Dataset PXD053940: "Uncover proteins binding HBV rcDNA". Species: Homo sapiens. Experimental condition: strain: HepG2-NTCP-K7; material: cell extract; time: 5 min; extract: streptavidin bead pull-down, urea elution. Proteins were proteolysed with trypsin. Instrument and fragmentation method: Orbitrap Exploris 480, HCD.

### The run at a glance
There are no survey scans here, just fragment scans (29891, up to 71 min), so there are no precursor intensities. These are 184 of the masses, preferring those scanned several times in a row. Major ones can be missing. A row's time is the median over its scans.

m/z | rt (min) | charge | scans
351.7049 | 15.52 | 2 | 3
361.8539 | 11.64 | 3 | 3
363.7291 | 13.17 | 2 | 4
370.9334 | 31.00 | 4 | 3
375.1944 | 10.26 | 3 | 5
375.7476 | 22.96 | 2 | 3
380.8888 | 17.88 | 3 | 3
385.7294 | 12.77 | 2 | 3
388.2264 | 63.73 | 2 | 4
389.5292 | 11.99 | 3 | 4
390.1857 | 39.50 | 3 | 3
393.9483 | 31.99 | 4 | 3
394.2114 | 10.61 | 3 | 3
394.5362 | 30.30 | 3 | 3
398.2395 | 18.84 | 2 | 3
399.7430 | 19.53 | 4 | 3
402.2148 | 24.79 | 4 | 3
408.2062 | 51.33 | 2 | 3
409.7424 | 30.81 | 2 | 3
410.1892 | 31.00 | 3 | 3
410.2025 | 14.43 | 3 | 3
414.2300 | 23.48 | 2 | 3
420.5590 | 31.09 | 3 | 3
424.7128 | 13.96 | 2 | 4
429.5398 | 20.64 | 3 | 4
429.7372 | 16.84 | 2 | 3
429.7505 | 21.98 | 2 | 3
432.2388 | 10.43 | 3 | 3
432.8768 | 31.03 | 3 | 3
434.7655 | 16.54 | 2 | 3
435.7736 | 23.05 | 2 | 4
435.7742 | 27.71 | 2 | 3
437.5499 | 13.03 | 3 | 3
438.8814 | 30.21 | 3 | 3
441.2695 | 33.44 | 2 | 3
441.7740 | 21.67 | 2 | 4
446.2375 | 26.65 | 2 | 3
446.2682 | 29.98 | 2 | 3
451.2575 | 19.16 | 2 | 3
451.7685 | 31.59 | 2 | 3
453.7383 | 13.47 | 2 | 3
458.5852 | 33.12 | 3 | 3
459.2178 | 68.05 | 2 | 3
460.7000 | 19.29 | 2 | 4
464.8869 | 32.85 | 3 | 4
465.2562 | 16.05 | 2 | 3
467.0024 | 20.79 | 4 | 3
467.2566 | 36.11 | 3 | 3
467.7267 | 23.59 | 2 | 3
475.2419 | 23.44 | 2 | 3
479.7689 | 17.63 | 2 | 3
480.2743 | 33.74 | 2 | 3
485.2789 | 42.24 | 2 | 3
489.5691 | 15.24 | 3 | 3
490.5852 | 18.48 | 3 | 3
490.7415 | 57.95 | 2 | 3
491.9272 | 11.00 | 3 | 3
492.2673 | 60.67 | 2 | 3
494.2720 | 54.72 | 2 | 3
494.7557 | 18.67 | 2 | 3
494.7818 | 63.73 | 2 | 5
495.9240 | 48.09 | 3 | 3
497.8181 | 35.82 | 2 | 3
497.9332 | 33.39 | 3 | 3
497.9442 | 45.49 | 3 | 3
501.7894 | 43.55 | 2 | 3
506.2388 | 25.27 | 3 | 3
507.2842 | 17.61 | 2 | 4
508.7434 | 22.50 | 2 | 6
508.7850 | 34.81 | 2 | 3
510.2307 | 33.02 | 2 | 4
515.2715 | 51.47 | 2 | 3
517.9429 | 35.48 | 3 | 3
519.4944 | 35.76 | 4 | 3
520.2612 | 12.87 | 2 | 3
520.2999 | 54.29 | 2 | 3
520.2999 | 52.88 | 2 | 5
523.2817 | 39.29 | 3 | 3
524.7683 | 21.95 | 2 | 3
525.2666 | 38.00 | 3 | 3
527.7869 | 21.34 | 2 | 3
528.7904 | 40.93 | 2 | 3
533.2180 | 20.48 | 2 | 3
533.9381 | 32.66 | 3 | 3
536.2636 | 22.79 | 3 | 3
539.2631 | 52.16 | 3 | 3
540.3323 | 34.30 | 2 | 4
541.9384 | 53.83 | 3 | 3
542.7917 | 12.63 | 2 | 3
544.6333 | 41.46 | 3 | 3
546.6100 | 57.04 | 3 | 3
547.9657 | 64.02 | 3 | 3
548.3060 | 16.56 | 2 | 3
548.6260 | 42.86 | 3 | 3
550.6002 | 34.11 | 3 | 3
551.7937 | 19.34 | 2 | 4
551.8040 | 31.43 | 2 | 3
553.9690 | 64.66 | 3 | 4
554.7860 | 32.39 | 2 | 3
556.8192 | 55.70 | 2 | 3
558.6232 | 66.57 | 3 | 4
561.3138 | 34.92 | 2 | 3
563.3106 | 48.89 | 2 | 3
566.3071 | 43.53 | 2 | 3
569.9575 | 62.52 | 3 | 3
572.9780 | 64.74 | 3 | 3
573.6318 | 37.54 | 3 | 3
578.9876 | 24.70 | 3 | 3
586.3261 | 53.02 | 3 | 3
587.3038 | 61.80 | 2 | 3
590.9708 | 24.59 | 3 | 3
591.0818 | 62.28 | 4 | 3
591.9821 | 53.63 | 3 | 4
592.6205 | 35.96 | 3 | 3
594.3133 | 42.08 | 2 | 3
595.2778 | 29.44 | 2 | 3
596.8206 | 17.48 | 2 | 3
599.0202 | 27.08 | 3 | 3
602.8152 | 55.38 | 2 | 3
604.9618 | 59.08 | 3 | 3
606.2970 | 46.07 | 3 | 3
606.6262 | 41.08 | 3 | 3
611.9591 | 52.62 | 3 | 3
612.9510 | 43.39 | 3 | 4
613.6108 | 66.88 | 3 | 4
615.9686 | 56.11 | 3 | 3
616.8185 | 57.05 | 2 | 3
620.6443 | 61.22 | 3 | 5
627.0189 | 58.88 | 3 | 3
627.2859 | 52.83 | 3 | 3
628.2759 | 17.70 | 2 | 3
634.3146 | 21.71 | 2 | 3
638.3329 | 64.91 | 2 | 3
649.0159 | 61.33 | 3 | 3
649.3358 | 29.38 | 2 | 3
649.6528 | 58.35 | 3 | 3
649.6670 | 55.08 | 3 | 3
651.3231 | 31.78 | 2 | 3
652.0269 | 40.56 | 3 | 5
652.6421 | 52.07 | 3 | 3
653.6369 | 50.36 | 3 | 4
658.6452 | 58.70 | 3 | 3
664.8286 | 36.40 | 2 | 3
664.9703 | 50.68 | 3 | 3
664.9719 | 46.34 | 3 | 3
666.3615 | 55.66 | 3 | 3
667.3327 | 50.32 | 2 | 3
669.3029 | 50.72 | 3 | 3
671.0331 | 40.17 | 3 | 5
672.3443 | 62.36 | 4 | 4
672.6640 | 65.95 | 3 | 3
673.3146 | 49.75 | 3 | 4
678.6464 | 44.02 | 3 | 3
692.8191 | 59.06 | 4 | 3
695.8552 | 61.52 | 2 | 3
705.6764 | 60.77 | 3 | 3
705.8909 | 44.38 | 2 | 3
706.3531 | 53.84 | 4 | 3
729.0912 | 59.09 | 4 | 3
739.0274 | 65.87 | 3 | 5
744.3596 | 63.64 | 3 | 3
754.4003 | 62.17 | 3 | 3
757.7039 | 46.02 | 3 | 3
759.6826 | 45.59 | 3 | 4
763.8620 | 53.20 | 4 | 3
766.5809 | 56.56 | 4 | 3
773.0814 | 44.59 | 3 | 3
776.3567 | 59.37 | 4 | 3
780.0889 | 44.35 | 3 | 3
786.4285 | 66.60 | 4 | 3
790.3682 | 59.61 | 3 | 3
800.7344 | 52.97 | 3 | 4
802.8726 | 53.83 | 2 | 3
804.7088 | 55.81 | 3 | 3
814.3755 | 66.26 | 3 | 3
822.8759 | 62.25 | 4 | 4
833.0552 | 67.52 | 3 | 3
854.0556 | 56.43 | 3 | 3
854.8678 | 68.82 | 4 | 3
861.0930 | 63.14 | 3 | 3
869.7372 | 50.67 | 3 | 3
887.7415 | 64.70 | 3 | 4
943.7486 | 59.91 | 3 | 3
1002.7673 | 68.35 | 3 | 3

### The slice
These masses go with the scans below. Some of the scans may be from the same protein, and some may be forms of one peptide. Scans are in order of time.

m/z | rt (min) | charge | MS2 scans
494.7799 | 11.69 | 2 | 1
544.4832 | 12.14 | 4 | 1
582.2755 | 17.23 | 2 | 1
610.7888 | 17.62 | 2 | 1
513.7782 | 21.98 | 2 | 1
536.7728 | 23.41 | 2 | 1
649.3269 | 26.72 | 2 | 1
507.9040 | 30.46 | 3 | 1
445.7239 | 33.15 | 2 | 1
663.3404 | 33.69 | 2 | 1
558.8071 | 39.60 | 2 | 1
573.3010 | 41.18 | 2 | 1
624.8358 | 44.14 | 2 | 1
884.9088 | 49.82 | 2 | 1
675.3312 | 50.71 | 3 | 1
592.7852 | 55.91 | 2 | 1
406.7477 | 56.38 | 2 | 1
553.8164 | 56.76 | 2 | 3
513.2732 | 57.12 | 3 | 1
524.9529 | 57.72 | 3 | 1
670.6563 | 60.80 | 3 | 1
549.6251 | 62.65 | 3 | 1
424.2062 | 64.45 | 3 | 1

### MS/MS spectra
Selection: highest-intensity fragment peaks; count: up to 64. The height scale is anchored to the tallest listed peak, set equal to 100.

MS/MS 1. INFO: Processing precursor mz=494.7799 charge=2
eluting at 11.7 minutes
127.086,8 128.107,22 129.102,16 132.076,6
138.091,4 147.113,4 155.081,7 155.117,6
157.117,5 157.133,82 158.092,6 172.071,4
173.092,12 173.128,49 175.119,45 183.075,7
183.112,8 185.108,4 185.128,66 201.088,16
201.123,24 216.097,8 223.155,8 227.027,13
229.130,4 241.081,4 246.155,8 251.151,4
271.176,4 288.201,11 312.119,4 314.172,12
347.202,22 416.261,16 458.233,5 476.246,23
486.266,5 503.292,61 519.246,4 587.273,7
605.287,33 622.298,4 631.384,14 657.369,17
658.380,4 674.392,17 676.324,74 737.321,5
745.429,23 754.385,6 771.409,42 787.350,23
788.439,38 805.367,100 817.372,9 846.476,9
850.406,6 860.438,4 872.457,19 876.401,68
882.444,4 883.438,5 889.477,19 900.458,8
Fragment ions: {"175.119": "y1+ +R", "288.201": "y2+ +I", "416.261": "y3+ +Q", "503.292": "y4+ +S", "674.392": "y5+ +K[Carbamyl]", "788.439": "y6+ +N", "889.477": "y7+ +T", "201.123": "b2+ +VT", "486.266": "b4+ +NK[Carbamyl]", "158.092": "y1-NH3+", "271.176": "y2-NH3+", "657.369": "y5-NH3+", "771.409": "y6-NH3+", "872.457": "y7-NH3+", "183.112": "b2-H2O+", "173.128": "a2+"}
Putative peptide: VTNK[Carbamyl]SQIR [0.90]
From: Replication protein A 70 kDa DNA-binding subunit (RPA1, P27694)

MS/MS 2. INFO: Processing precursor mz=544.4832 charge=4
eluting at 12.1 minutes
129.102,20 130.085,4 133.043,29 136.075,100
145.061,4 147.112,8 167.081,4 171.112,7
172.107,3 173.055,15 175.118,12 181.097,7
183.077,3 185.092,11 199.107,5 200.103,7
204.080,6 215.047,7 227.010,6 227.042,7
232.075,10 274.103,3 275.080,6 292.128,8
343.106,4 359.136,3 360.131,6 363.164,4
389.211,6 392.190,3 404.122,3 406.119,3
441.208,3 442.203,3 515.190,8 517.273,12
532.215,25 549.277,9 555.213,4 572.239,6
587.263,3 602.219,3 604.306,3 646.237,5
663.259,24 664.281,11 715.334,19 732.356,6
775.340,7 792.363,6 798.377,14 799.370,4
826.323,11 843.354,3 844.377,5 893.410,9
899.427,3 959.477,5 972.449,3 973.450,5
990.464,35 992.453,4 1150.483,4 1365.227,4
Fragment ions: {"147.112": "y1+ +K", "549.277": "y4+ +C[Carbamidomethyl]NK", "792.363": "y6+ +QD", "893.410": "y7+ +T", "990.464": "y8+ +P", "1150.483": "y9+ +C[Carbamidomethyl]", "532.215": "b4+", "663.259": "b5+ +M", "826.323": "b6+ +Y", "129.102": "y1-H2O+", "130.085": "y1-NH3+", "775.340": "y6-NH3+", "972.449": "y8-H2O+", "515.190": "b4-NH3+", "646.237": "b5-NH3+", "171.112": "internal PT-CO", "172.107": "internal QA-CO", "181.097": "internal PT-H2O", "199.107": "internal PT", "200.103": "internal QA", "204.080": "internal AC[Carbamidomethyl]-CO", "232.075": "internal AC[Carbamidomethyl]", "275.080": "internal NC[Carbamidomethyl]", "292.128": "internal YQ", "359.136": "internal C[Carbamidomethyl]PT", "360.131": "internal QAC[Carbamidomethyl]", "363.164": "internal YQA", "404.122": "internal ENC[Carbamidomethyl]", "406.119": "internal NC[Carbamidomethyl]M", "602.219": "internal PTQDC[Carbamidomethyl]", "133.043": "immonium C(cam)", "136.075": "immonium Y"}
Putative peptide: KENC[Carbamidomethyl]MYQAC[Carbamidomethyl]PTQDC[Carbamidomethyl]NKK [0.99]
From: Replication protein A 70 kDa DNA-binding subunit (RPA1, P27694)

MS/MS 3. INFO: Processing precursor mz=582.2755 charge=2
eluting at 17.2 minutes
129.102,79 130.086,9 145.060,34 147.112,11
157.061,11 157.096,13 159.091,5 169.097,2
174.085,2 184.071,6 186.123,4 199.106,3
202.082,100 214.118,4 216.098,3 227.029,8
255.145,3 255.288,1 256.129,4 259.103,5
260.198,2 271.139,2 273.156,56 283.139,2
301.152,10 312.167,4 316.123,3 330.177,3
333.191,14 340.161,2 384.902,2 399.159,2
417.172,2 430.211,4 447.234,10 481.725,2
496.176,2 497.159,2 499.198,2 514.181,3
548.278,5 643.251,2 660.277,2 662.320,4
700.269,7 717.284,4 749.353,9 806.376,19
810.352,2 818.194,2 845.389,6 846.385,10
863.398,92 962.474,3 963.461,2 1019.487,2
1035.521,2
Fragment ions: {"147.112": "y1+ +K", "333.191": "y2+ +W", "447.234": "y3+ +N", "548.278": "y4+ +T", "662.320": "y5+ +N", "749.353": "y6+ +S", "806.376": "y7+ +G", "863.398": "y8+ +G", "962.474": "y9+ +V", "1019.487": "y10+ +G", "145.060": "b2+ +SG", "202.082": "b3+ +G", "301.152": "b4+ +V", "129.102": "y1-H2O+", "130.086": "y1-NH3+", "430.211": "y3-NH3+", "845.389": "y8-H2O+", "184.071": "b3-H2O+", "283.139": "b4-H2O+", "340.161": "b5-H2O+", "174.085": "a3+", "273.156": "a4+", "157.096": "internal GV", "214.118": "internal GGV", "216.098": "internal NT", "259.103": "internal GSN", "271.139": "internal GGVG", "316.123": "internal GGSN", "417.172": "internal SNTN", "159.091": "immonium W"}
Putative peptide: SGGVGGSNTNWK [0.99]
From: Replication protein A 70 kDa DNA-binding subunit (RPA1, P27694)

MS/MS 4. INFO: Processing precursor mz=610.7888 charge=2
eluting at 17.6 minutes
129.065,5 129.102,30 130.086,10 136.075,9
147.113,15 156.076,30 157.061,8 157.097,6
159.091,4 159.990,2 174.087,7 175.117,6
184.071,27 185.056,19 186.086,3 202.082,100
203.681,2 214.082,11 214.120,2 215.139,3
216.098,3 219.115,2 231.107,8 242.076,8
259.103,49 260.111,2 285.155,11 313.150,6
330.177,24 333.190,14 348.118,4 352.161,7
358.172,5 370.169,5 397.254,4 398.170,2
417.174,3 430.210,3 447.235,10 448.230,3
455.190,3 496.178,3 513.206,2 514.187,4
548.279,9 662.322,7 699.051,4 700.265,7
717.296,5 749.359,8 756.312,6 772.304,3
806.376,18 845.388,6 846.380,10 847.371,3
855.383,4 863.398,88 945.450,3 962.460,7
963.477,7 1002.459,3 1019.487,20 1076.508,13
Compared with scan 3, this peptide measures about 57.03 Da heavier. The peaks in common include that scan's y3+, y4+, y5+, y6+, y7+, y8+, y9+ and y10+. Shifted by that mass: scan 3's b2+ to 202.082, b3+ to 259.103, b4+ to 358.172.
Fragment ions: {"147.113": "y1+ +K", "333.190": "y2+ +W", "447.235": "y3+ +N", "548.279": "y4+ +T", "662.322": "y5+ +N", "749.359": "y6+ +S", "806.376": "y7+ +G", "863.398": "y8+ +G", "962.460": "y9+ +V", "1019.487": "y10+ +G", "1076.508": "y11+ +G", "202.082": "b2+ +[Carbamidomethyl]-SG", "259.103": "b3+ +G", "358.172": "b4+ +V", "129.102": "y1-H2O+", "130.086": "y1-NH3+", "430.210": "y3-NH3+", "845.388": "y8-H2O+", "846.380": "y8-NH3+", "945.450": "y9-NH3+", "1002.459": "y10-NH3+", "184.071": "b2-H2O+", "174.087": "a2+", "231.107": "a3+", "330.177": "a4+", "157.097": "internal GV", "214.120": "internal GGV", "216.098": "internal NT", "417.174": "internal SNTN", "159.091": "immonium W"}
Putative peptide: [Carbamidomethyl]-SGGVGGSNTNWK [0.85]
From: Replication protein A 70 kDa DNA-binding subunit (RPA1, P27694)

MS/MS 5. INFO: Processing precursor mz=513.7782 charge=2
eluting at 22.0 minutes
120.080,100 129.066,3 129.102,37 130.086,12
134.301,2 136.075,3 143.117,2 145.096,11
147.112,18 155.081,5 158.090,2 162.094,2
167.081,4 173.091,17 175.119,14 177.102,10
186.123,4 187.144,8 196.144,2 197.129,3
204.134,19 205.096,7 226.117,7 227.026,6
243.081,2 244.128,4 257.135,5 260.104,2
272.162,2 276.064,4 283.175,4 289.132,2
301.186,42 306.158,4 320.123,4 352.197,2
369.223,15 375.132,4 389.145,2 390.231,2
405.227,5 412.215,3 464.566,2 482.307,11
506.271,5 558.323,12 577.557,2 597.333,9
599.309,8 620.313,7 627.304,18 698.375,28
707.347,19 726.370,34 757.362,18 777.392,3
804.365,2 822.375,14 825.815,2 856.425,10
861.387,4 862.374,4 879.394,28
Fragment ions: {"147.112": "y1+ +K", "204.134": "y2+ +G", "301.186": "y3+ +P", "257.135": "b2+ +[Carbamyl]-GR", "627.304": "b5+ +PC[Carbamidomethyl]L", "726.370": "b6+ +V", "412.215": "b7++ +P", "129.102": "y1-H2O+", "130.086": "y1-NH3+", "186.123": "y2-H2O+", "283.175": "y3-H2O+", "599.309": "a5+", "698.375": "a6+"}
Putative peptide: [Carbamyl]-GRPC[Carbamidomethyl]LVPGK [0.80]
From: RecQ-mediated genome instability protein 2 (RMI2, Q96E14), if the peptide is right

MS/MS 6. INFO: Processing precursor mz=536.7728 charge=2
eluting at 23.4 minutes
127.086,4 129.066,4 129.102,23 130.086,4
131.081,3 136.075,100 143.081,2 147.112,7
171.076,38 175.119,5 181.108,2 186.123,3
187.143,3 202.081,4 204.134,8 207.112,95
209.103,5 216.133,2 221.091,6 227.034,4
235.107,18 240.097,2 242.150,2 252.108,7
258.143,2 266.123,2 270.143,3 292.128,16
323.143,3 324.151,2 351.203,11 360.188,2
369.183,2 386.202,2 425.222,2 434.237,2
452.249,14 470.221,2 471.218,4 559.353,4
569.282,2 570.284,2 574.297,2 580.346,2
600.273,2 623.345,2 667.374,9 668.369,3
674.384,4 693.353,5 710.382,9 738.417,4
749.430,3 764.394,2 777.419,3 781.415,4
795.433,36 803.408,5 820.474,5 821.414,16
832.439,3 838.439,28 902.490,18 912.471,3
Fragment ions: {"147.112": "y1+ +K", "204.134": "y2+ +G", "351.203": "y3+ +F", "452.249": "y4+ +T", "623.345": "y5+ +K[Carbamyl]", "710.382": "y6+ +S", "781.415": "y7+ +A", "838.439": "y8+ +G", "235.107": "b2+ +AY", "292.128": "b3+ +G", "129.102": "y1-H2O+", "130.086": "y1-NH3+", "186.123": "y2-H2O+", "434.237": "y4-H2O+", "693.353": "y6-NH3+", "764.394": "y7-NH3+", "821.414": "y8-NH3+", "207.112": "a2+", "129.066": "internal GA", "221.091": "internal YG", "360.188": "internal SK[Carbamyl]T", "136.075": "immonium Y"}
Putative peptide: AYGASK[Carbamyl]TFGK [0.90]
From: Replication protein A 70 kDa DNA-binding subunit (RPA1, P27694)

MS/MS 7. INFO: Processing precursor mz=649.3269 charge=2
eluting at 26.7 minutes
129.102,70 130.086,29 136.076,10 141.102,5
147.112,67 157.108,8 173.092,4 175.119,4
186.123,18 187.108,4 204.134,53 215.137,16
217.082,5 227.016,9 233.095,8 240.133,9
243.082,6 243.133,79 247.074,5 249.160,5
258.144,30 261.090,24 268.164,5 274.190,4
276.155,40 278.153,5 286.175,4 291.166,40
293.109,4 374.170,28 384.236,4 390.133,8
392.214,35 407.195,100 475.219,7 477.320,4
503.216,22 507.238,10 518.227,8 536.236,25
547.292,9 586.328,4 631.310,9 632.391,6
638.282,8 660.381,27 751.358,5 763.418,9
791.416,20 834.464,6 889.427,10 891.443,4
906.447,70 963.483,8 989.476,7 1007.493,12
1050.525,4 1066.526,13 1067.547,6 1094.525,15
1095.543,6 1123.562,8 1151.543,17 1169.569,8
Fragment ions: {"147.112": "y1+ +K", "204.134": "y2+ +G", "291.166": "y3+ +S", "392.214": "y4+ +T", "507.238": "y5+ +D", "638.282": "y6+ +M", "751.358": "y7+ +L", "384.236": "b3+ +RNI", "547.292": "b4+ +Y", "660.381": "b5+ +L", "791.416": "b6+ +M", "906.447": "b7+ +D", "1007.493": "b8+ +T", "1094.525": "b9+ +S", "1151.543": "b10+ +G", "129.102": "y1-H2O+", "130.086": "y1-NH3+", "186.123": "y2-H2O+", "187.108": "y2-NH3+", "889.427": "b7-NH3+", "989.476": "b8-H2O+", "1066.526": "a9+", "217.082": "internal DT", "247.074": "internal MD", "136.076": "immonium Y"}
Putative peptide: RNIYLMDTSGK [0.90]
From: Replication protein A 70 kDa DNA-binding subunit (RPA1, P27694)

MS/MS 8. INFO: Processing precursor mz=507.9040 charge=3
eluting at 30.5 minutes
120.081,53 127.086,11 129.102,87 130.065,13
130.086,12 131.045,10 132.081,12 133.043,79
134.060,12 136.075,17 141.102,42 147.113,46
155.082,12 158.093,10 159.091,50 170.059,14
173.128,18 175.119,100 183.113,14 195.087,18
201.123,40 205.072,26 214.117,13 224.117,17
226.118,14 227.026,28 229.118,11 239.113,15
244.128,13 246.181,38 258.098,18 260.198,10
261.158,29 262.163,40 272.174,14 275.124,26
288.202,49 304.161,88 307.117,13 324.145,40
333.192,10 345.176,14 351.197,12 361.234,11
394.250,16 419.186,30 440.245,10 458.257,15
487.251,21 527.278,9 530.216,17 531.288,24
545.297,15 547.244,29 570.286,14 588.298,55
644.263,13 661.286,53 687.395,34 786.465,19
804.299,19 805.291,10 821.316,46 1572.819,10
Fragment ions: {"175.119": "y1+ +R", "304.161": "y2+ +E", "419.186": "y3+ +D", "547.244": "y4+ +Q", "661.286": "y5+ +N", "821.316": "y6+ +C[Carbamidomethyl]", "131.045": "b1+ +[Carbamyl]-S", "244.128": "b2+ +I", "487.251": "b4+ +KD", "588.298": "b5+ +T", "351.197": "b6++ +I", "158.093": "y1-NH3+", "530.216": "y4-NH3+", "644.263": "y5-NH3+", "804.299": "y6-NH3+", "226.118": "b2-H2O+", "570.286": "b5-H2O+", "345.176": "internal KDT", "458.257": "internal IKDT", "133.043": "immonium C(cam)"}
Putative peptide: [Carbamyl]-SIKDTIC[Carbamidomethyl]NQDER [0.85]
From: Coronin-1C (CORO1C, Q9ULV4)

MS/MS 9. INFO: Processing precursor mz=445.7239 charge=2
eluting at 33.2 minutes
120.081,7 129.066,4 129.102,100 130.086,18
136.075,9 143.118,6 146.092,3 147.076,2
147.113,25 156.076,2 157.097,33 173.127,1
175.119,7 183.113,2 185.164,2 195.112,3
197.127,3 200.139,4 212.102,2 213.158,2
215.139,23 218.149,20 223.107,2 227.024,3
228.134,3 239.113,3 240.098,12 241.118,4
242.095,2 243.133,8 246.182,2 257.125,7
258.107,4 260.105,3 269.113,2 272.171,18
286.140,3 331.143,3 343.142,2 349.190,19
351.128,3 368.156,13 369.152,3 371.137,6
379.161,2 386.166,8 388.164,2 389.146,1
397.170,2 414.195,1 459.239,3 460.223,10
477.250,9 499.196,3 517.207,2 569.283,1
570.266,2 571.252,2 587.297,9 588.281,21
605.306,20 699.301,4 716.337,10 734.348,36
Fragment ions: {"147.113": "y1+ +K", "218.149": "y2+ +A", "349.190": "y3+ +M", "477.250": "y4+ +Q", "605.306": "y5+ +Q", "734.348": "y6+ +E", "157.097": "b1+ +[Carbamyl]-L", "286.140": "b2+ +E", "414.195": "b3+ +Q", "130.086": "y1-NH3+", "200.139": "y2-H2O+", "459.239": "y4-H2O+", "460.223": "y4-NH3+", "588.281": "y5-NH3+", "716.337": "y6-H2O+", "397.170": "b3-NH3+", "129.102": "a1+", "240.098": "internal EQ-H2O", "257.125": "internal QQ", "258.107": "internal EQ", "260.105": "internal QM", "331.143": "internal QMA", "368.156": "internal EQQ-H2O", "386.166": "internal EQQ", "388.164": "internal QQM", "517.207": "internal EQQM"}
Putative peptide: [Carbamyl]-LEQQMAK [0.80]
From: Coronin-1C (CORO1C, Q9ULV4), if the peptide is right

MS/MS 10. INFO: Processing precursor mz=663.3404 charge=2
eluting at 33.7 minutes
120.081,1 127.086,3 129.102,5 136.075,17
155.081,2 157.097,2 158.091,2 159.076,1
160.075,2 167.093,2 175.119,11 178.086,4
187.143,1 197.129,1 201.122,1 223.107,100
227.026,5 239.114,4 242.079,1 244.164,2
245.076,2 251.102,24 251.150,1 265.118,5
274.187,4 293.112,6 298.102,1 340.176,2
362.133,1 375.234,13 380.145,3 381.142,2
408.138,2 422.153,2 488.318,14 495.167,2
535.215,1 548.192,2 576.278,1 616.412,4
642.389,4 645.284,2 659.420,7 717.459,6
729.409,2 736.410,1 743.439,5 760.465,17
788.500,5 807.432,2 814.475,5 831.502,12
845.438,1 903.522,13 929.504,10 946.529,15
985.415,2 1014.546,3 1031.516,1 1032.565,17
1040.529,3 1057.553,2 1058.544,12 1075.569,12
Fragment ions: {"175.119": "y1+ +R", "274.187": "y2+ +V", "375.234": "y3+ +T", "488.318": "y4+ +I", "659.420": "y5+ +K[Carbamyl]", "760.465": "y6+ +T", "831.502": "y7+ +A", "946.529": "y8+ +D", "1075.569": "y9+ +E", "251.102": "b2+ +SY", "380.145": "b3+ +E", "495.167": "b4+ +D", "576.278": "b10++", "158.091": "y1-NH3+", "642.389": "y5-NH3+", "743.439": "y6-NH3+", "814.475": "y7-NH3+", "929.504": "y8-NH3+", "1057.553": "y9-H2O+", "1058.544": "y9-NH3+", "362.133": "b3-H2O+", "548.192": "b5-H2O+", "223.107": "a2+", "201.122": "internal TV", "245.076": "internal ED", "265.118": "internal YE-CO", "293.112": "internal YE", "408.138": "internal YED", "136.075": "immonium Y"}
Putative peptide: SYEDATK[Carbamyl]ITVR [0.90]
From: Replication protein A 70 kDa DNA-binding subunit (RPA1, P27694)

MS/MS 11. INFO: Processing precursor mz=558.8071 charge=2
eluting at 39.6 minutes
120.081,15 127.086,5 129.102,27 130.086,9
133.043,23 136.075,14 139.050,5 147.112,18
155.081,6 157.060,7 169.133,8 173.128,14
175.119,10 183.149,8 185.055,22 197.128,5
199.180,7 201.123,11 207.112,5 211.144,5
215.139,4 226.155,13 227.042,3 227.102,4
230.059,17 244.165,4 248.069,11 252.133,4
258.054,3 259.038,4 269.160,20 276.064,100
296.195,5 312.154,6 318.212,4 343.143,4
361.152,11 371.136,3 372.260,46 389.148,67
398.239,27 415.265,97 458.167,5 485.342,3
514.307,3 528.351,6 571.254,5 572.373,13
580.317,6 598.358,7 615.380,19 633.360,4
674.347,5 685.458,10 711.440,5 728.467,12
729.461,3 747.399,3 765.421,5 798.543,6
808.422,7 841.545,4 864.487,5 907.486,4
Fragment ions: {"147.112": "y1+ +K", "318.212": "y2+ +K[Carbamyl]", "415.265": "y3+ +P", "528.351": "y4+ +I", "615.380": "y5+ +S", "728.467": "y6+ +I", "841.545": "y7+ +L", "276.064": "b2+ +C[Carbamidomethyl]D", "389.148": "b3+ +L", "129.102": "y1-H2O+", "130.086": "y1-NH3+", "398.239": "y3-NH3+", "598.358": "y5-NH3+", "711.440": "y6-NH3+", "258.054": "b2-H2O+", "371.136": "b3-H2O+", "571.254": "b5-H2O+", "133.043": "a1+", "248.069": "a2+", "361.152": "a3+", "173.128": "internal IS-CO", "183.149": "internal IP-CO", "201.123": "internal IS", "211.144": "internal IP", "269.160": "internal PK[Carbamyl]"}
Putative peptide: C[Carbamidomethyl]DLISIPK[Carbamyl]K [0.90]
From: Coronin-1C (CORO1C, Q9ULV4)

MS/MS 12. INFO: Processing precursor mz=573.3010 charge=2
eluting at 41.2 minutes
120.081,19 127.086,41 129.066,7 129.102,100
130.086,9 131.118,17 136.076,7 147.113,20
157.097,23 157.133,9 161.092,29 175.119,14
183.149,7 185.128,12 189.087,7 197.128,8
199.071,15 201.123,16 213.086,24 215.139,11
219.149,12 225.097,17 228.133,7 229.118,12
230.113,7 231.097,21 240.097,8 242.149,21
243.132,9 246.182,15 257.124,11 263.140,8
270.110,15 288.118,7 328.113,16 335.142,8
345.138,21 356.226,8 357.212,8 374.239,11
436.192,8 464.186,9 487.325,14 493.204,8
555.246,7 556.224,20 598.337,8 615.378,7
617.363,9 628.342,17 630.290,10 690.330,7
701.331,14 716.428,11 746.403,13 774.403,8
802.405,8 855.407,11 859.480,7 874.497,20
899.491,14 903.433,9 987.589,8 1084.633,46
Fragment ions: {"161.092": "y2+ +AA", "243.132": "b2+ +LE", "630.290": "b5+ +QQM", "701.331": "b6+ +A", "855.407": "b7-NH3+", "215.139": "a2+"}
Putative peptide: LEQQMAK[Carbamyl]IAA [0.40]
From: Coronin-1C (CORO1C, Q9ULV4), if the peptide is right

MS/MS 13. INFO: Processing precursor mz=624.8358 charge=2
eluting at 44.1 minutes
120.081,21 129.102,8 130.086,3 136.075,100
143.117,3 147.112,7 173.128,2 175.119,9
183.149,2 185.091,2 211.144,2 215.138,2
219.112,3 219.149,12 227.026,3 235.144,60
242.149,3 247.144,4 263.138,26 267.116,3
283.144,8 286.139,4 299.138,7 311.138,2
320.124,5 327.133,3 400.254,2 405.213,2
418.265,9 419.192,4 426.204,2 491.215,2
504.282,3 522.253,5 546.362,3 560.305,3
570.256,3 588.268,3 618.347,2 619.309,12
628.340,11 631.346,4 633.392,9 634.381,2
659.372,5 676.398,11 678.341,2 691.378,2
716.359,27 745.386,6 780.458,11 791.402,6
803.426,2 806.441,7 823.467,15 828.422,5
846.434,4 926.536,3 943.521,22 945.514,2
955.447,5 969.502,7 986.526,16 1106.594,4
Fragment ions: {"147.112": "y1+ +K", "418.265": "y4+ +GTL", "676.398": "y6+ +SK[Carbamyl]", "823.467": "y7+ +F", "986.526": "y8+ +Y", "263.138": "b2+ +VY", "426.204": "b3+ +Y", "129.102": "y1-H2O+", "130.086": "y1-NH3+", "400.254": "y4-H2O+", "659.372": "y6-NH3+", "806.441": "y7-NH3+", "969.502": "y8-NH3+", "235.144": "a2+", "215.138": "internal TL", "283.144": "internal YF-CO", "299.138": "internal YY-CO", "311.138": "internal YF", "327.133": "internal YY", "120.081": "immonium F", "136.075": "immonium Y"}
Putative peptide: VYYFSK[Carbamyl]GTLK [0.85]
From: Replication protein A 70 kDa DNA-binding subunit (RPA1, P27694)

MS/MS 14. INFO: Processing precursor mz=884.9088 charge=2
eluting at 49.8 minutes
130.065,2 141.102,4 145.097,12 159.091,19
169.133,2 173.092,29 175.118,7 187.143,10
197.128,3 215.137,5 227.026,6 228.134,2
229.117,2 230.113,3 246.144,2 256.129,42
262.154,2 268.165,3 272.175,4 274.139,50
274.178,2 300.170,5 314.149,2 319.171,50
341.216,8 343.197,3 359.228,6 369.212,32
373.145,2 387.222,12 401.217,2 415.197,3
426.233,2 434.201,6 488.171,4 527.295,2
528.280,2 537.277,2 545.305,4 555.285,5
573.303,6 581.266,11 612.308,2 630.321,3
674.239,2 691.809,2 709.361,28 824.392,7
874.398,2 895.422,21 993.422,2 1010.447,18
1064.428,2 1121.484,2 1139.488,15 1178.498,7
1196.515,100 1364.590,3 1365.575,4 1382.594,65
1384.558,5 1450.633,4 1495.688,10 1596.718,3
Fragment ions: {"175.118": "y1+ +R", "262.154": "y2+ +S", "319.171": "y3+ +G", "434.201": "y4+ +D", "581.266": "y5+ +F", "709.361": "y6+ +K", "824.392": "y7+ +D", "895.422": "y8+ +A", "1010.447": "y9+ +D", "1139.488": "y10+ +E", "1196.515": "y11+ +G", "1382.594": "y12+ +W", "691.809": "y12++", "1495.688": "y13+ +L", "1596.718": "y14+ +T", "173.092": "b2+ +TA", "274.139": "b3+ +T", "387.222": "b4+ +L", "573.303": "b5+ +W", "630.321": "b6+ +G", "874.398": "b8+ +ED", "1450.633": "b13+", "993.422": "y9-NH3+", "1121.484": "y10-H2O+", "1178.498": "y11-H2O+", "1364.590": "y12-H2O+", "1365.575": "y12-NH3+", "256.129": "b3-H2O+", "369.212": "b4-H2O+", "555.285": "b5-H2O+", "612.308": "b6-H2O+", "145.097": "a2+", "246.144": "a3+", "359.228": "a4+", "545.305": "a5+", "187.143": "internal TL-CO", "197.128": "internal TL-H2O", "215.137": "internal TL", "272.175": "internal LW-CO", "300.170": "internal LW", "401.217": "internal TLW", "159.091": "immonium W"}
Putative peptide: TATLWGEDADKFDGSR [0.99]
From: Replication protein A 70 kDa DNA-binding subunit (RPA1, P27694)

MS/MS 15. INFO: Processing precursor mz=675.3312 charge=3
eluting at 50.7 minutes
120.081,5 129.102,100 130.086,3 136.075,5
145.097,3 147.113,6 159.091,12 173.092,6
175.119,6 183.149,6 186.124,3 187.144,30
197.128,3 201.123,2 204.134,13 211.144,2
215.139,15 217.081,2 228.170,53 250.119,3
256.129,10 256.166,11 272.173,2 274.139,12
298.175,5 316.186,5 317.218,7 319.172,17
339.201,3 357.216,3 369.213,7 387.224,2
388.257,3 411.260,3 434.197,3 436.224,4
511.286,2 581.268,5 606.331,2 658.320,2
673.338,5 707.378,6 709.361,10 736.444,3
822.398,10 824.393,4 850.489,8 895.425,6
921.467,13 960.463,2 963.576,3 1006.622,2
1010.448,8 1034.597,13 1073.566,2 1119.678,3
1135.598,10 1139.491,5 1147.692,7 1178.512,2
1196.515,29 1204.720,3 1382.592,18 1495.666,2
Against scan 14, the neutral mass is about 255.17 Da heavier. The peaks in common include that scan's y6+, y7+, y8+, y9+, y10+, y11+, y12+ and y13+.
Fragment ions: {"175.119": "y1+ +R", "319.172": "y3+ +GS", "434.197": "y4+ +D", "581.268": "y5+ +F", "709.361": "y6+ +K", "824.393": "y7+ +D", "895.425": "y8+ +A", "1010.448": "y9+ +D", "1139.491": "y10+ +E", "1196.515": "y11+ +G", "1382.592": "y12+ +W", "1495.666": "y13+ +L", "256.166": "b2+ +[Carbamidomethyl]-VV", "357.216": "b3+ +T", "1178.512": "y11-H2O+", "339.201": "b3-H2O+", "511.286": "b5-H2O+", "129.102": "a1+", "228.170": "a2+", "145.097": "internal TA-CO", "173.092": "internal TA", "187.144": "internal TL-CO", "197.128": "internal TL-H2O", "201.123": "internal VT", "215.139": "internal TL", "256.129": "internal TAT-H2O", "274.139": "internal TAT", "387.224": "internal TATL", "120.081": "immonium F", "159.091": "immonium W"}
Putative peptide: [Carbamidomethyl]-VVTATLWGEDADKFDGSR [0.70]
From: Replication protein A 70 kDa DNA-binding subunit (RPA1, P27694), if the peptide is right

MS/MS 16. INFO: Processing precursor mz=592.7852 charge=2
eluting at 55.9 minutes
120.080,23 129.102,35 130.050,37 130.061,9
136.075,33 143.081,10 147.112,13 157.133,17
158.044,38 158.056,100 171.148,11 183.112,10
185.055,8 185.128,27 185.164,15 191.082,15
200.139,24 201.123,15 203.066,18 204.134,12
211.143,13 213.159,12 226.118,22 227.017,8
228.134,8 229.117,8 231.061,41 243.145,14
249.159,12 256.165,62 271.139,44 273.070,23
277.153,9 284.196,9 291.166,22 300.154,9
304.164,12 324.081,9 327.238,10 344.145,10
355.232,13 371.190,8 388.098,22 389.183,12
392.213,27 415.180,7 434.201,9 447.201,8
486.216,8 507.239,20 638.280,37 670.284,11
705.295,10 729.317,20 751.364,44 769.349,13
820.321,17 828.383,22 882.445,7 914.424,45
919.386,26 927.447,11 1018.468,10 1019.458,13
Compared with scan 7, this peptide measures about 113.08 Da lighter. The peaks in common include scan 7's y1+, y2+, y3+, y4+, y5+, y6+ and y7+. Moved by the same mass: that scan's b4+ to 434.201 (b3+ here).
Fragment ions: {"147.112": "y1+ +K", "204.134": "y2+ +G", "291.166": "y3+ +S", "392.213": "y4+ +T", "507.239": "y5+ +D", "638.280": "y6+ +M", "751.364": "y7+ +L", "914.424": "y8+ +Y", "158.056": "b1+ +[Carbamyl]-N", "271.139": "b2+ +I", "434.201": "b3+ +Y", "129.102": "y1-H2O+", "130.061": "a1+", "243.145": "a2+", "136.075": "immonium Y"}
Putative peptide: [Carbamyl]-NIYLMDTSGK [0.90]
From: Replication protein A 70 kDa DNA-binding subunit (RPA1, P27694)

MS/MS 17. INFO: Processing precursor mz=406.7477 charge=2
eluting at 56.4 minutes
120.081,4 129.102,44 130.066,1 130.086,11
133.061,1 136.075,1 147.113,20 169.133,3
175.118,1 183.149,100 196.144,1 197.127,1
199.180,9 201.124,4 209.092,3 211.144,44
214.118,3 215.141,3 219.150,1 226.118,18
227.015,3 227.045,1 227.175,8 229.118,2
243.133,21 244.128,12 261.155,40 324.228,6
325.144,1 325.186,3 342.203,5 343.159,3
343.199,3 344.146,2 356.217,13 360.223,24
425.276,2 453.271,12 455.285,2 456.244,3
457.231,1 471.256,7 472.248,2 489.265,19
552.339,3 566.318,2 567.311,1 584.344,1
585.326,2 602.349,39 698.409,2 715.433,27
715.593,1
Fragment ions: {"147.113": "y1+ +K", "261.155": "y2+ +N", "360.223": "y3+ +V", "489.265": "y4+ +E", "602.349": "y5+ +I", "715.433": "y6+ +L", "211.144": "b2+ +PL", "324.228": "b3+ +I", "453.271": "b4+ +E", "552.339": "b5+ +V", "129.102": "y1-H2O+", "130.086": "y1-NH3+", "244.128": "y2-NH3+", "343.199": "y3-NH3+", "471.256": "y4-H2O+", "584.344": "y5-H2O+", "585.326": "y5-NH3+", "698.409": "y6-NH3+", "183.149": "a2+", "425.276": "a4+", "199.180": "internal LI-CO", "201.124": "internal EV-CO", "214.118": "internal VN", "215.141": "internal IE-CO", "227.175": "internal LI", "229.118": "internal EV", "243.133": "internal IE", "342.203": "internal IEV", "343.159": "internal EVN", "356.217": "internal LIE", "455.285": "internal LIEV", "456.244": "internal IEVN"}
Putative peptide: PLIEVNK [0.99]
From: Replication protein A 70 kDa DNA-binding subunit (RPA1, P27694)

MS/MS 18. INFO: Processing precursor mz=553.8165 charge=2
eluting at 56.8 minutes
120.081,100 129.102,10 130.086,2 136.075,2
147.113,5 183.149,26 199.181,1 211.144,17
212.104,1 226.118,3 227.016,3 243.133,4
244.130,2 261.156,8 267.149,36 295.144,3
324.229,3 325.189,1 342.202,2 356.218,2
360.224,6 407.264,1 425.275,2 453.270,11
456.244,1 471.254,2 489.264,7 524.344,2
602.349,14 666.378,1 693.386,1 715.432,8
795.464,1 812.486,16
Compared with scan 17, the neutral mass is about 294.14 Da heavier. Shared peaks include that scan's y1+, y2+, y3+, y4+, y5+ and y6+.
Fragment ions: {"147.113": "y1+ +K", "261.156": "y2+ +N", "360.224": "y3+ +V", "489.264": "y4+ +E", "602.349": "y5+ +I", "715.432": "y6+ +L", "812.486": "y7+ +P", "295.144": "b2+ +FF", "129.102": "y1-H2O+", "130.086": "y1-NH3+", "244.130": "y2-NH3+", "471.254": "y4-H2O+", "795.464": "y7-NH3+", "267.149": "a2+", "183.149": "internal PL-CO", "211.144": "internal PL", "243.133": "internal IE", "324.229": "internal PLI", "342.202": "internal IEV", "356.218": "internal LIE", "453.270": "internal PLIE", "456.244": "internal IEVN", "666.378": "internal PLIEVN", "120.081": "immonium F"}
Putative peptide: FFPLIEVNK [0.99]
From: Replication protein A 70 kDa DNA-binding subunit (RPA1, P27694)

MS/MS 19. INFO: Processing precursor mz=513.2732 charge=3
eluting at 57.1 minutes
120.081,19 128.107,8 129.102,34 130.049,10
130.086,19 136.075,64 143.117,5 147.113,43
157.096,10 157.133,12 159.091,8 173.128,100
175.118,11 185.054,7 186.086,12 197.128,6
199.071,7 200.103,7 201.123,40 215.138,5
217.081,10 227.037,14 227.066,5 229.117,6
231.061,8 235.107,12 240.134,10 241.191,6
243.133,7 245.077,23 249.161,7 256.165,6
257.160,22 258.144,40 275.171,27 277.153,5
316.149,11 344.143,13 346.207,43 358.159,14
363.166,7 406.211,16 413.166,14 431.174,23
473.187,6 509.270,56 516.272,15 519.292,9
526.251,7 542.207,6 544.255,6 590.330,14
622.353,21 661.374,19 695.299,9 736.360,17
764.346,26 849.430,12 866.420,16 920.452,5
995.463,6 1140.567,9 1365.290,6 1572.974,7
Fragment ions: {"147.113": "y1+ +K", "275.171": "y2+ +Q", "406.211": "y3+ +M", "519.292": "y4+ +I", "590.330": "y5+ +A", "661.374": "y6+ +A", "1140.567": "y11+", "157.096": "b2+ +VG", "764.346": "b8+", "130.086": "y1-NH3+", "258.144": "y2-NH3+", "129.102": "a2+", "257.160": "a3+", "736.360": "a8+", "256.165": "internal AIA"}
Putative peptide: VGQLSEGAIAAIMQK and a sodium ion in place of a proton (+21.982 Da), position not fixed by the fragments [0.90]
From: Replication protein A 70 kDa DNA-binding subunit (RPA1, P27694)

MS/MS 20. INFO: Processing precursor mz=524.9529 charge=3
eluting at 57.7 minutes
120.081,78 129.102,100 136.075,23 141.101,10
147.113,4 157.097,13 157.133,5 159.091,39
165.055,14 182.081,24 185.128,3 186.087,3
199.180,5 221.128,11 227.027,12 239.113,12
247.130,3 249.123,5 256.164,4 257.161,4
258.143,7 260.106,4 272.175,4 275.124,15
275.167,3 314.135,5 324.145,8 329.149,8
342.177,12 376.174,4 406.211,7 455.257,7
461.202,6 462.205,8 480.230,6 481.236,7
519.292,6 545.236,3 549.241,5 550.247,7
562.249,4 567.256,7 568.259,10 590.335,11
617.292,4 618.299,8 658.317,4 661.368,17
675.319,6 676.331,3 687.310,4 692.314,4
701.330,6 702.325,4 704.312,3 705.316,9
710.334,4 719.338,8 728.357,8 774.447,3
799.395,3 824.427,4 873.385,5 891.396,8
Compared with scan 19, this peptide measures about 35.04 Da heavier. The peaks in common include scan 19's y1+, y2+, y3+, y4+, y5+ and y6+. Shifted by that mass: that scan's b8+ to 799.395.
Fragment ions: {"147.113": "y1+ +K", "275.167": "y2+ +Q", "406.211": "y3+ +M", "519.292": "y4+ +I", "590.335": "y5+ +A", "661.368": "y6+ +A", "774.447": "y7+ +I", "157.097": "b1+ +[Carbamidomethyl]-V", "342.177": "b3+ +GQ", "455.257": "b4+ +L", "728.357": "b7+ +SEG", "799.395": "b8+ +A", "257.161": "y2-H2O+", "258.143": "y2-NH3+", "710.334": "b7-H2O+", "129.102": "a1+", "256.164": "internal AIA"}
Putative peptide: [Carbamidomethyl]-VGQLSEGAIAAIMQK [0.70]
From: Replication protein A 70 kDa DNA-binding subunit (RPA1, P27694), if the peptide is right

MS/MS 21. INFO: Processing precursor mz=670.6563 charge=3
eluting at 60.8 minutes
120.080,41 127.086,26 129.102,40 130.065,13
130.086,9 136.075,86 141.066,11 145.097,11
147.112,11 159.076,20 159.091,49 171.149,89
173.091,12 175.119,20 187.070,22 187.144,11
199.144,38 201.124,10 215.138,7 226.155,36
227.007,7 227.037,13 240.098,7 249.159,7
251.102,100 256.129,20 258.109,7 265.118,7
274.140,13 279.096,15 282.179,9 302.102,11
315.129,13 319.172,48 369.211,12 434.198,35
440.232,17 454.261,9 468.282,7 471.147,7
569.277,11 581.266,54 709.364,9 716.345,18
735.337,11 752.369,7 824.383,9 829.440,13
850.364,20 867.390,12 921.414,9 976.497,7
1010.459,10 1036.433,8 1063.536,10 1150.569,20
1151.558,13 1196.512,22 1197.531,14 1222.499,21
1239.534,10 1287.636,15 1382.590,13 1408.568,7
Fragment ions: none
Putative peptide: no reliable match

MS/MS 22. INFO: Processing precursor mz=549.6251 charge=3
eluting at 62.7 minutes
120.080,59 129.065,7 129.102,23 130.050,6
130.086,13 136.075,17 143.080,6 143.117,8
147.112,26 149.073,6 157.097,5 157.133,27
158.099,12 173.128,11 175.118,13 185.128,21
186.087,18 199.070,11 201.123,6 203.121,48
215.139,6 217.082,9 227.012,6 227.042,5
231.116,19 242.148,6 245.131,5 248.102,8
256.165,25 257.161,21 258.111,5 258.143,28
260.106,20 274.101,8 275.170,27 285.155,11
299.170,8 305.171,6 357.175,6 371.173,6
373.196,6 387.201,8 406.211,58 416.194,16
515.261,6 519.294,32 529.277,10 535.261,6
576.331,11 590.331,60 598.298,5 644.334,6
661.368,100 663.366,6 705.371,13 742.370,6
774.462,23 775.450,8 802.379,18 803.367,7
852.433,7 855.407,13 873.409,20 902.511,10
Relative to scan 19, this peptide measures about 109.06 Da heavier. Recurring here: scan 19's y1+, y2+, y3+, y4+, y5+ and y6+. Shifted by that mass: scan 19's b8+ to 873.409 (b9+ here).
Fragment ions: {"147.112": "y1+ +K", "275.170": "y2+ +Q", "406.211": "y3+ +M", "519.294": "y4+ +I", "590.331": "y5+ +A", "661.368": "y6+ +A", "902.511": "y9+ +GAI", "231.116": "b2+ +MV", "416.194": "b4+ +GQ", "529.277": "b5+ +L", "802.379": "b8+ +SEG", "873.409": "b9+ +A", "129.102": "y1-H2O+", "130.086": "y1-NH3+", "257.161": "y2-H2O+", "258.143": "y2-NH3+", "598.298": "b6-H2O+", "855.407": "b9-H2O+", "203.121": "a2+", "129.065": "internal GA", "143.080": "internal AA", "157.097": "internal VG", "157.133": "internal AI-CO", "173.128": "internal LS-CO", "185.128": "internal AI", "186.087": "internal GQ", "199.070": "internal SE-H2O", "201.123": "internal LS", "217.082": "internal SE", "242.148": "internal QL", "245.131": "internal IM", "256.165": "internal AIA", "260.106": "internal MQ", "274.101": "internal SEG", "285.155": "internal VGQ", "299.170": "internal GQL"}
Putative peptide: MVGQLSEGAIAAIMQK [0.99]
From: Replication protein A 70 kDa DNA-binding subunit (RPA1, P27694)

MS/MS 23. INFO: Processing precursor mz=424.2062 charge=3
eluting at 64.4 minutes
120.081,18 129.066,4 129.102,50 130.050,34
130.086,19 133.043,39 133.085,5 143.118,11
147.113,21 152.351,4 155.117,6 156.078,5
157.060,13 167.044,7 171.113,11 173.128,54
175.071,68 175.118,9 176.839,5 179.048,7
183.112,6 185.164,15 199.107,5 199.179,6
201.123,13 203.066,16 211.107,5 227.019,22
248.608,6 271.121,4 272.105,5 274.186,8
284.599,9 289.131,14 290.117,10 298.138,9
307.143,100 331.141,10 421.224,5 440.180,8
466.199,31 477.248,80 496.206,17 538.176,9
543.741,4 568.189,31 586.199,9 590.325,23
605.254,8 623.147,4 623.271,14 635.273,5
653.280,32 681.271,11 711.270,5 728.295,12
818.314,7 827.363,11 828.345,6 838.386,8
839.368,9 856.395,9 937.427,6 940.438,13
Fragment ions: {"147.113": "y1+ +K", "307.143": "y2+ +C[Carbamidomethyl]", "477.248": "y4+ +GI", "590.325": "y5+ +I", "856.395": "y7+ +D[Cation:Ca]I", "203.066": "b2+ +DS", "568.189": "b5+ +LVD[Cation:Ca]", "681.271": "b6+ +I", "129.102": "y1-H2O+", "130.086": "y1-NH3+", "289.131": "y2-H2O+", "290.117": "y2-NH3+", "838.386": "y7-H2O+", "839.368": "y7-NH3+", "298.138": "b3-H2O+", "175.071": "a2+", "653.280": "a6+", "143.118": "internal IG-CO", "171.113": "internal IG", "173.128": "internal SL-CO", "183.112": "internal SL-H2O", "201.123": "internal SL", "331.141": "internal GIC[Carbamidomethyl]", "133.043": "immonium C(cam)"}
Putative peptide: DSLVDIIGIC[Carbamidomethyl]K + a calcium ion in place of two protons (+37.947 Da) (site open) [0.90]
From: Replication protein A 70 kDa DNA-binding subunit (RPA1, P27694)

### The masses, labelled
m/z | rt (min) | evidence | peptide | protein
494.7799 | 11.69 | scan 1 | VTNK[Carbamyl]SQIR | RPA1
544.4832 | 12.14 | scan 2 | KENC[Carbamidomethyl]MYQAC[Carbamidomethyl]PTQDC[Carbamidomethyl]NKK | RPA1
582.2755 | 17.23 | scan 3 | SGGVGGSNTNWK | RPA1
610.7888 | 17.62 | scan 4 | [Carbamidomethyl]-SGGVGGSNTNWK | RPA1
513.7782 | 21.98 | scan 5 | [Carbamyl]-GRPC[Carbamidomethyl]LVPGK (uncertain) | RMI2, if the peptide is right
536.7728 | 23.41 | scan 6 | AYGASK[Carbamyl]TFGK | RPA1
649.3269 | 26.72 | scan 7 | RNIYLMDTSGK | RPA1
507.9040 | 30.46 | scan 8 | [Carbamyl]-SIKDTIC[Carbamidomethyl]NQDER | CORO1C
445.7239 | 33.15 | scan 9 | [Carbamyl]-LEQQMAK (uncertain) | CORO1C, if the peptide is right
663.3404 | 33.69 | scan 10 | SYEDATK[Carbamyl]ITVR | RPA1
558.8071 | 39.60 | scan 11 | C[Carbamidomethyl]DLISIPK[Carbamyl]K | CORO1C
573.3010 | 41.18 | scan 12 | LEQQMAK[Carbamyl]IAA (only a guess) | CORO1C, if the peptide is right
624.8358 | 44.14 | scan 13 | VYYFSK[Carbamyl]GTLK | RPA1
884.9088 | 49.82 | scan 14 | TATLWGEDADKFDGSR | RPA1
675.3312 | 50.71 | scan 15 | [Carbamidomethyl]-VVTATLWGEDADKFDGSR (uncertain) | RPA1, if the peptide is right
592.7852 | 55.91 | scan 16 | [Carbamyl]-NIYLMDTSGK | RPA1
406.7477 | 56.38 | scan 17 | PLIEVNK | RPA1
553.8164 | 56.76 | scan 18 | FFPLIEVNK | RPA1
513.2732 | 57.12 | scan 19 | VGQLSEGAIAAIMQK with a sodium ion in place of a proton (+21.982 Da); the site is not settled | RPA1
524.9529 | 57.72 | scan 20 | [Carbamidomethyl]-VGQLSEGAIAAIMQK (uncertain) | RPA1, if the peptide is right
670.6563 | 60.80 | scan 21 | no label | -
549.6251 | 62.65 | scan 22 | MVGQLSEGAIAAIMQK | RPA1
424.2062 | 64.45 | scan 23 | DSLVDIIGIC[Carbamidomethyl]K plus a calcium ion in place of two protons (+37.947 Da), site not determined | RPA1

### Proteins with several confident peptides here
- Scans 1, 2, 3, 4, 6, 7, 10, 13, 14, 16, 17, 18, 19, 22 and 23: 14 peptides of Replication protein A 70 kDa DNA-binding subunit (RPA1, P27694). These scans cover residues 1-16, 158-167, 203-210, 245-263, 314-335, 344-354, 357-372, 432-443 and 473-489 of its 616 residues. Scans 15 and 20 may belong here too.
- Scans 8 and 11: 2 peptides of Coronin-1C (CORO1C, Q9ULV4). These scans cover residues 420-428 and 450-461 of its 474 residues. Scans 9 and 12 may belong here too.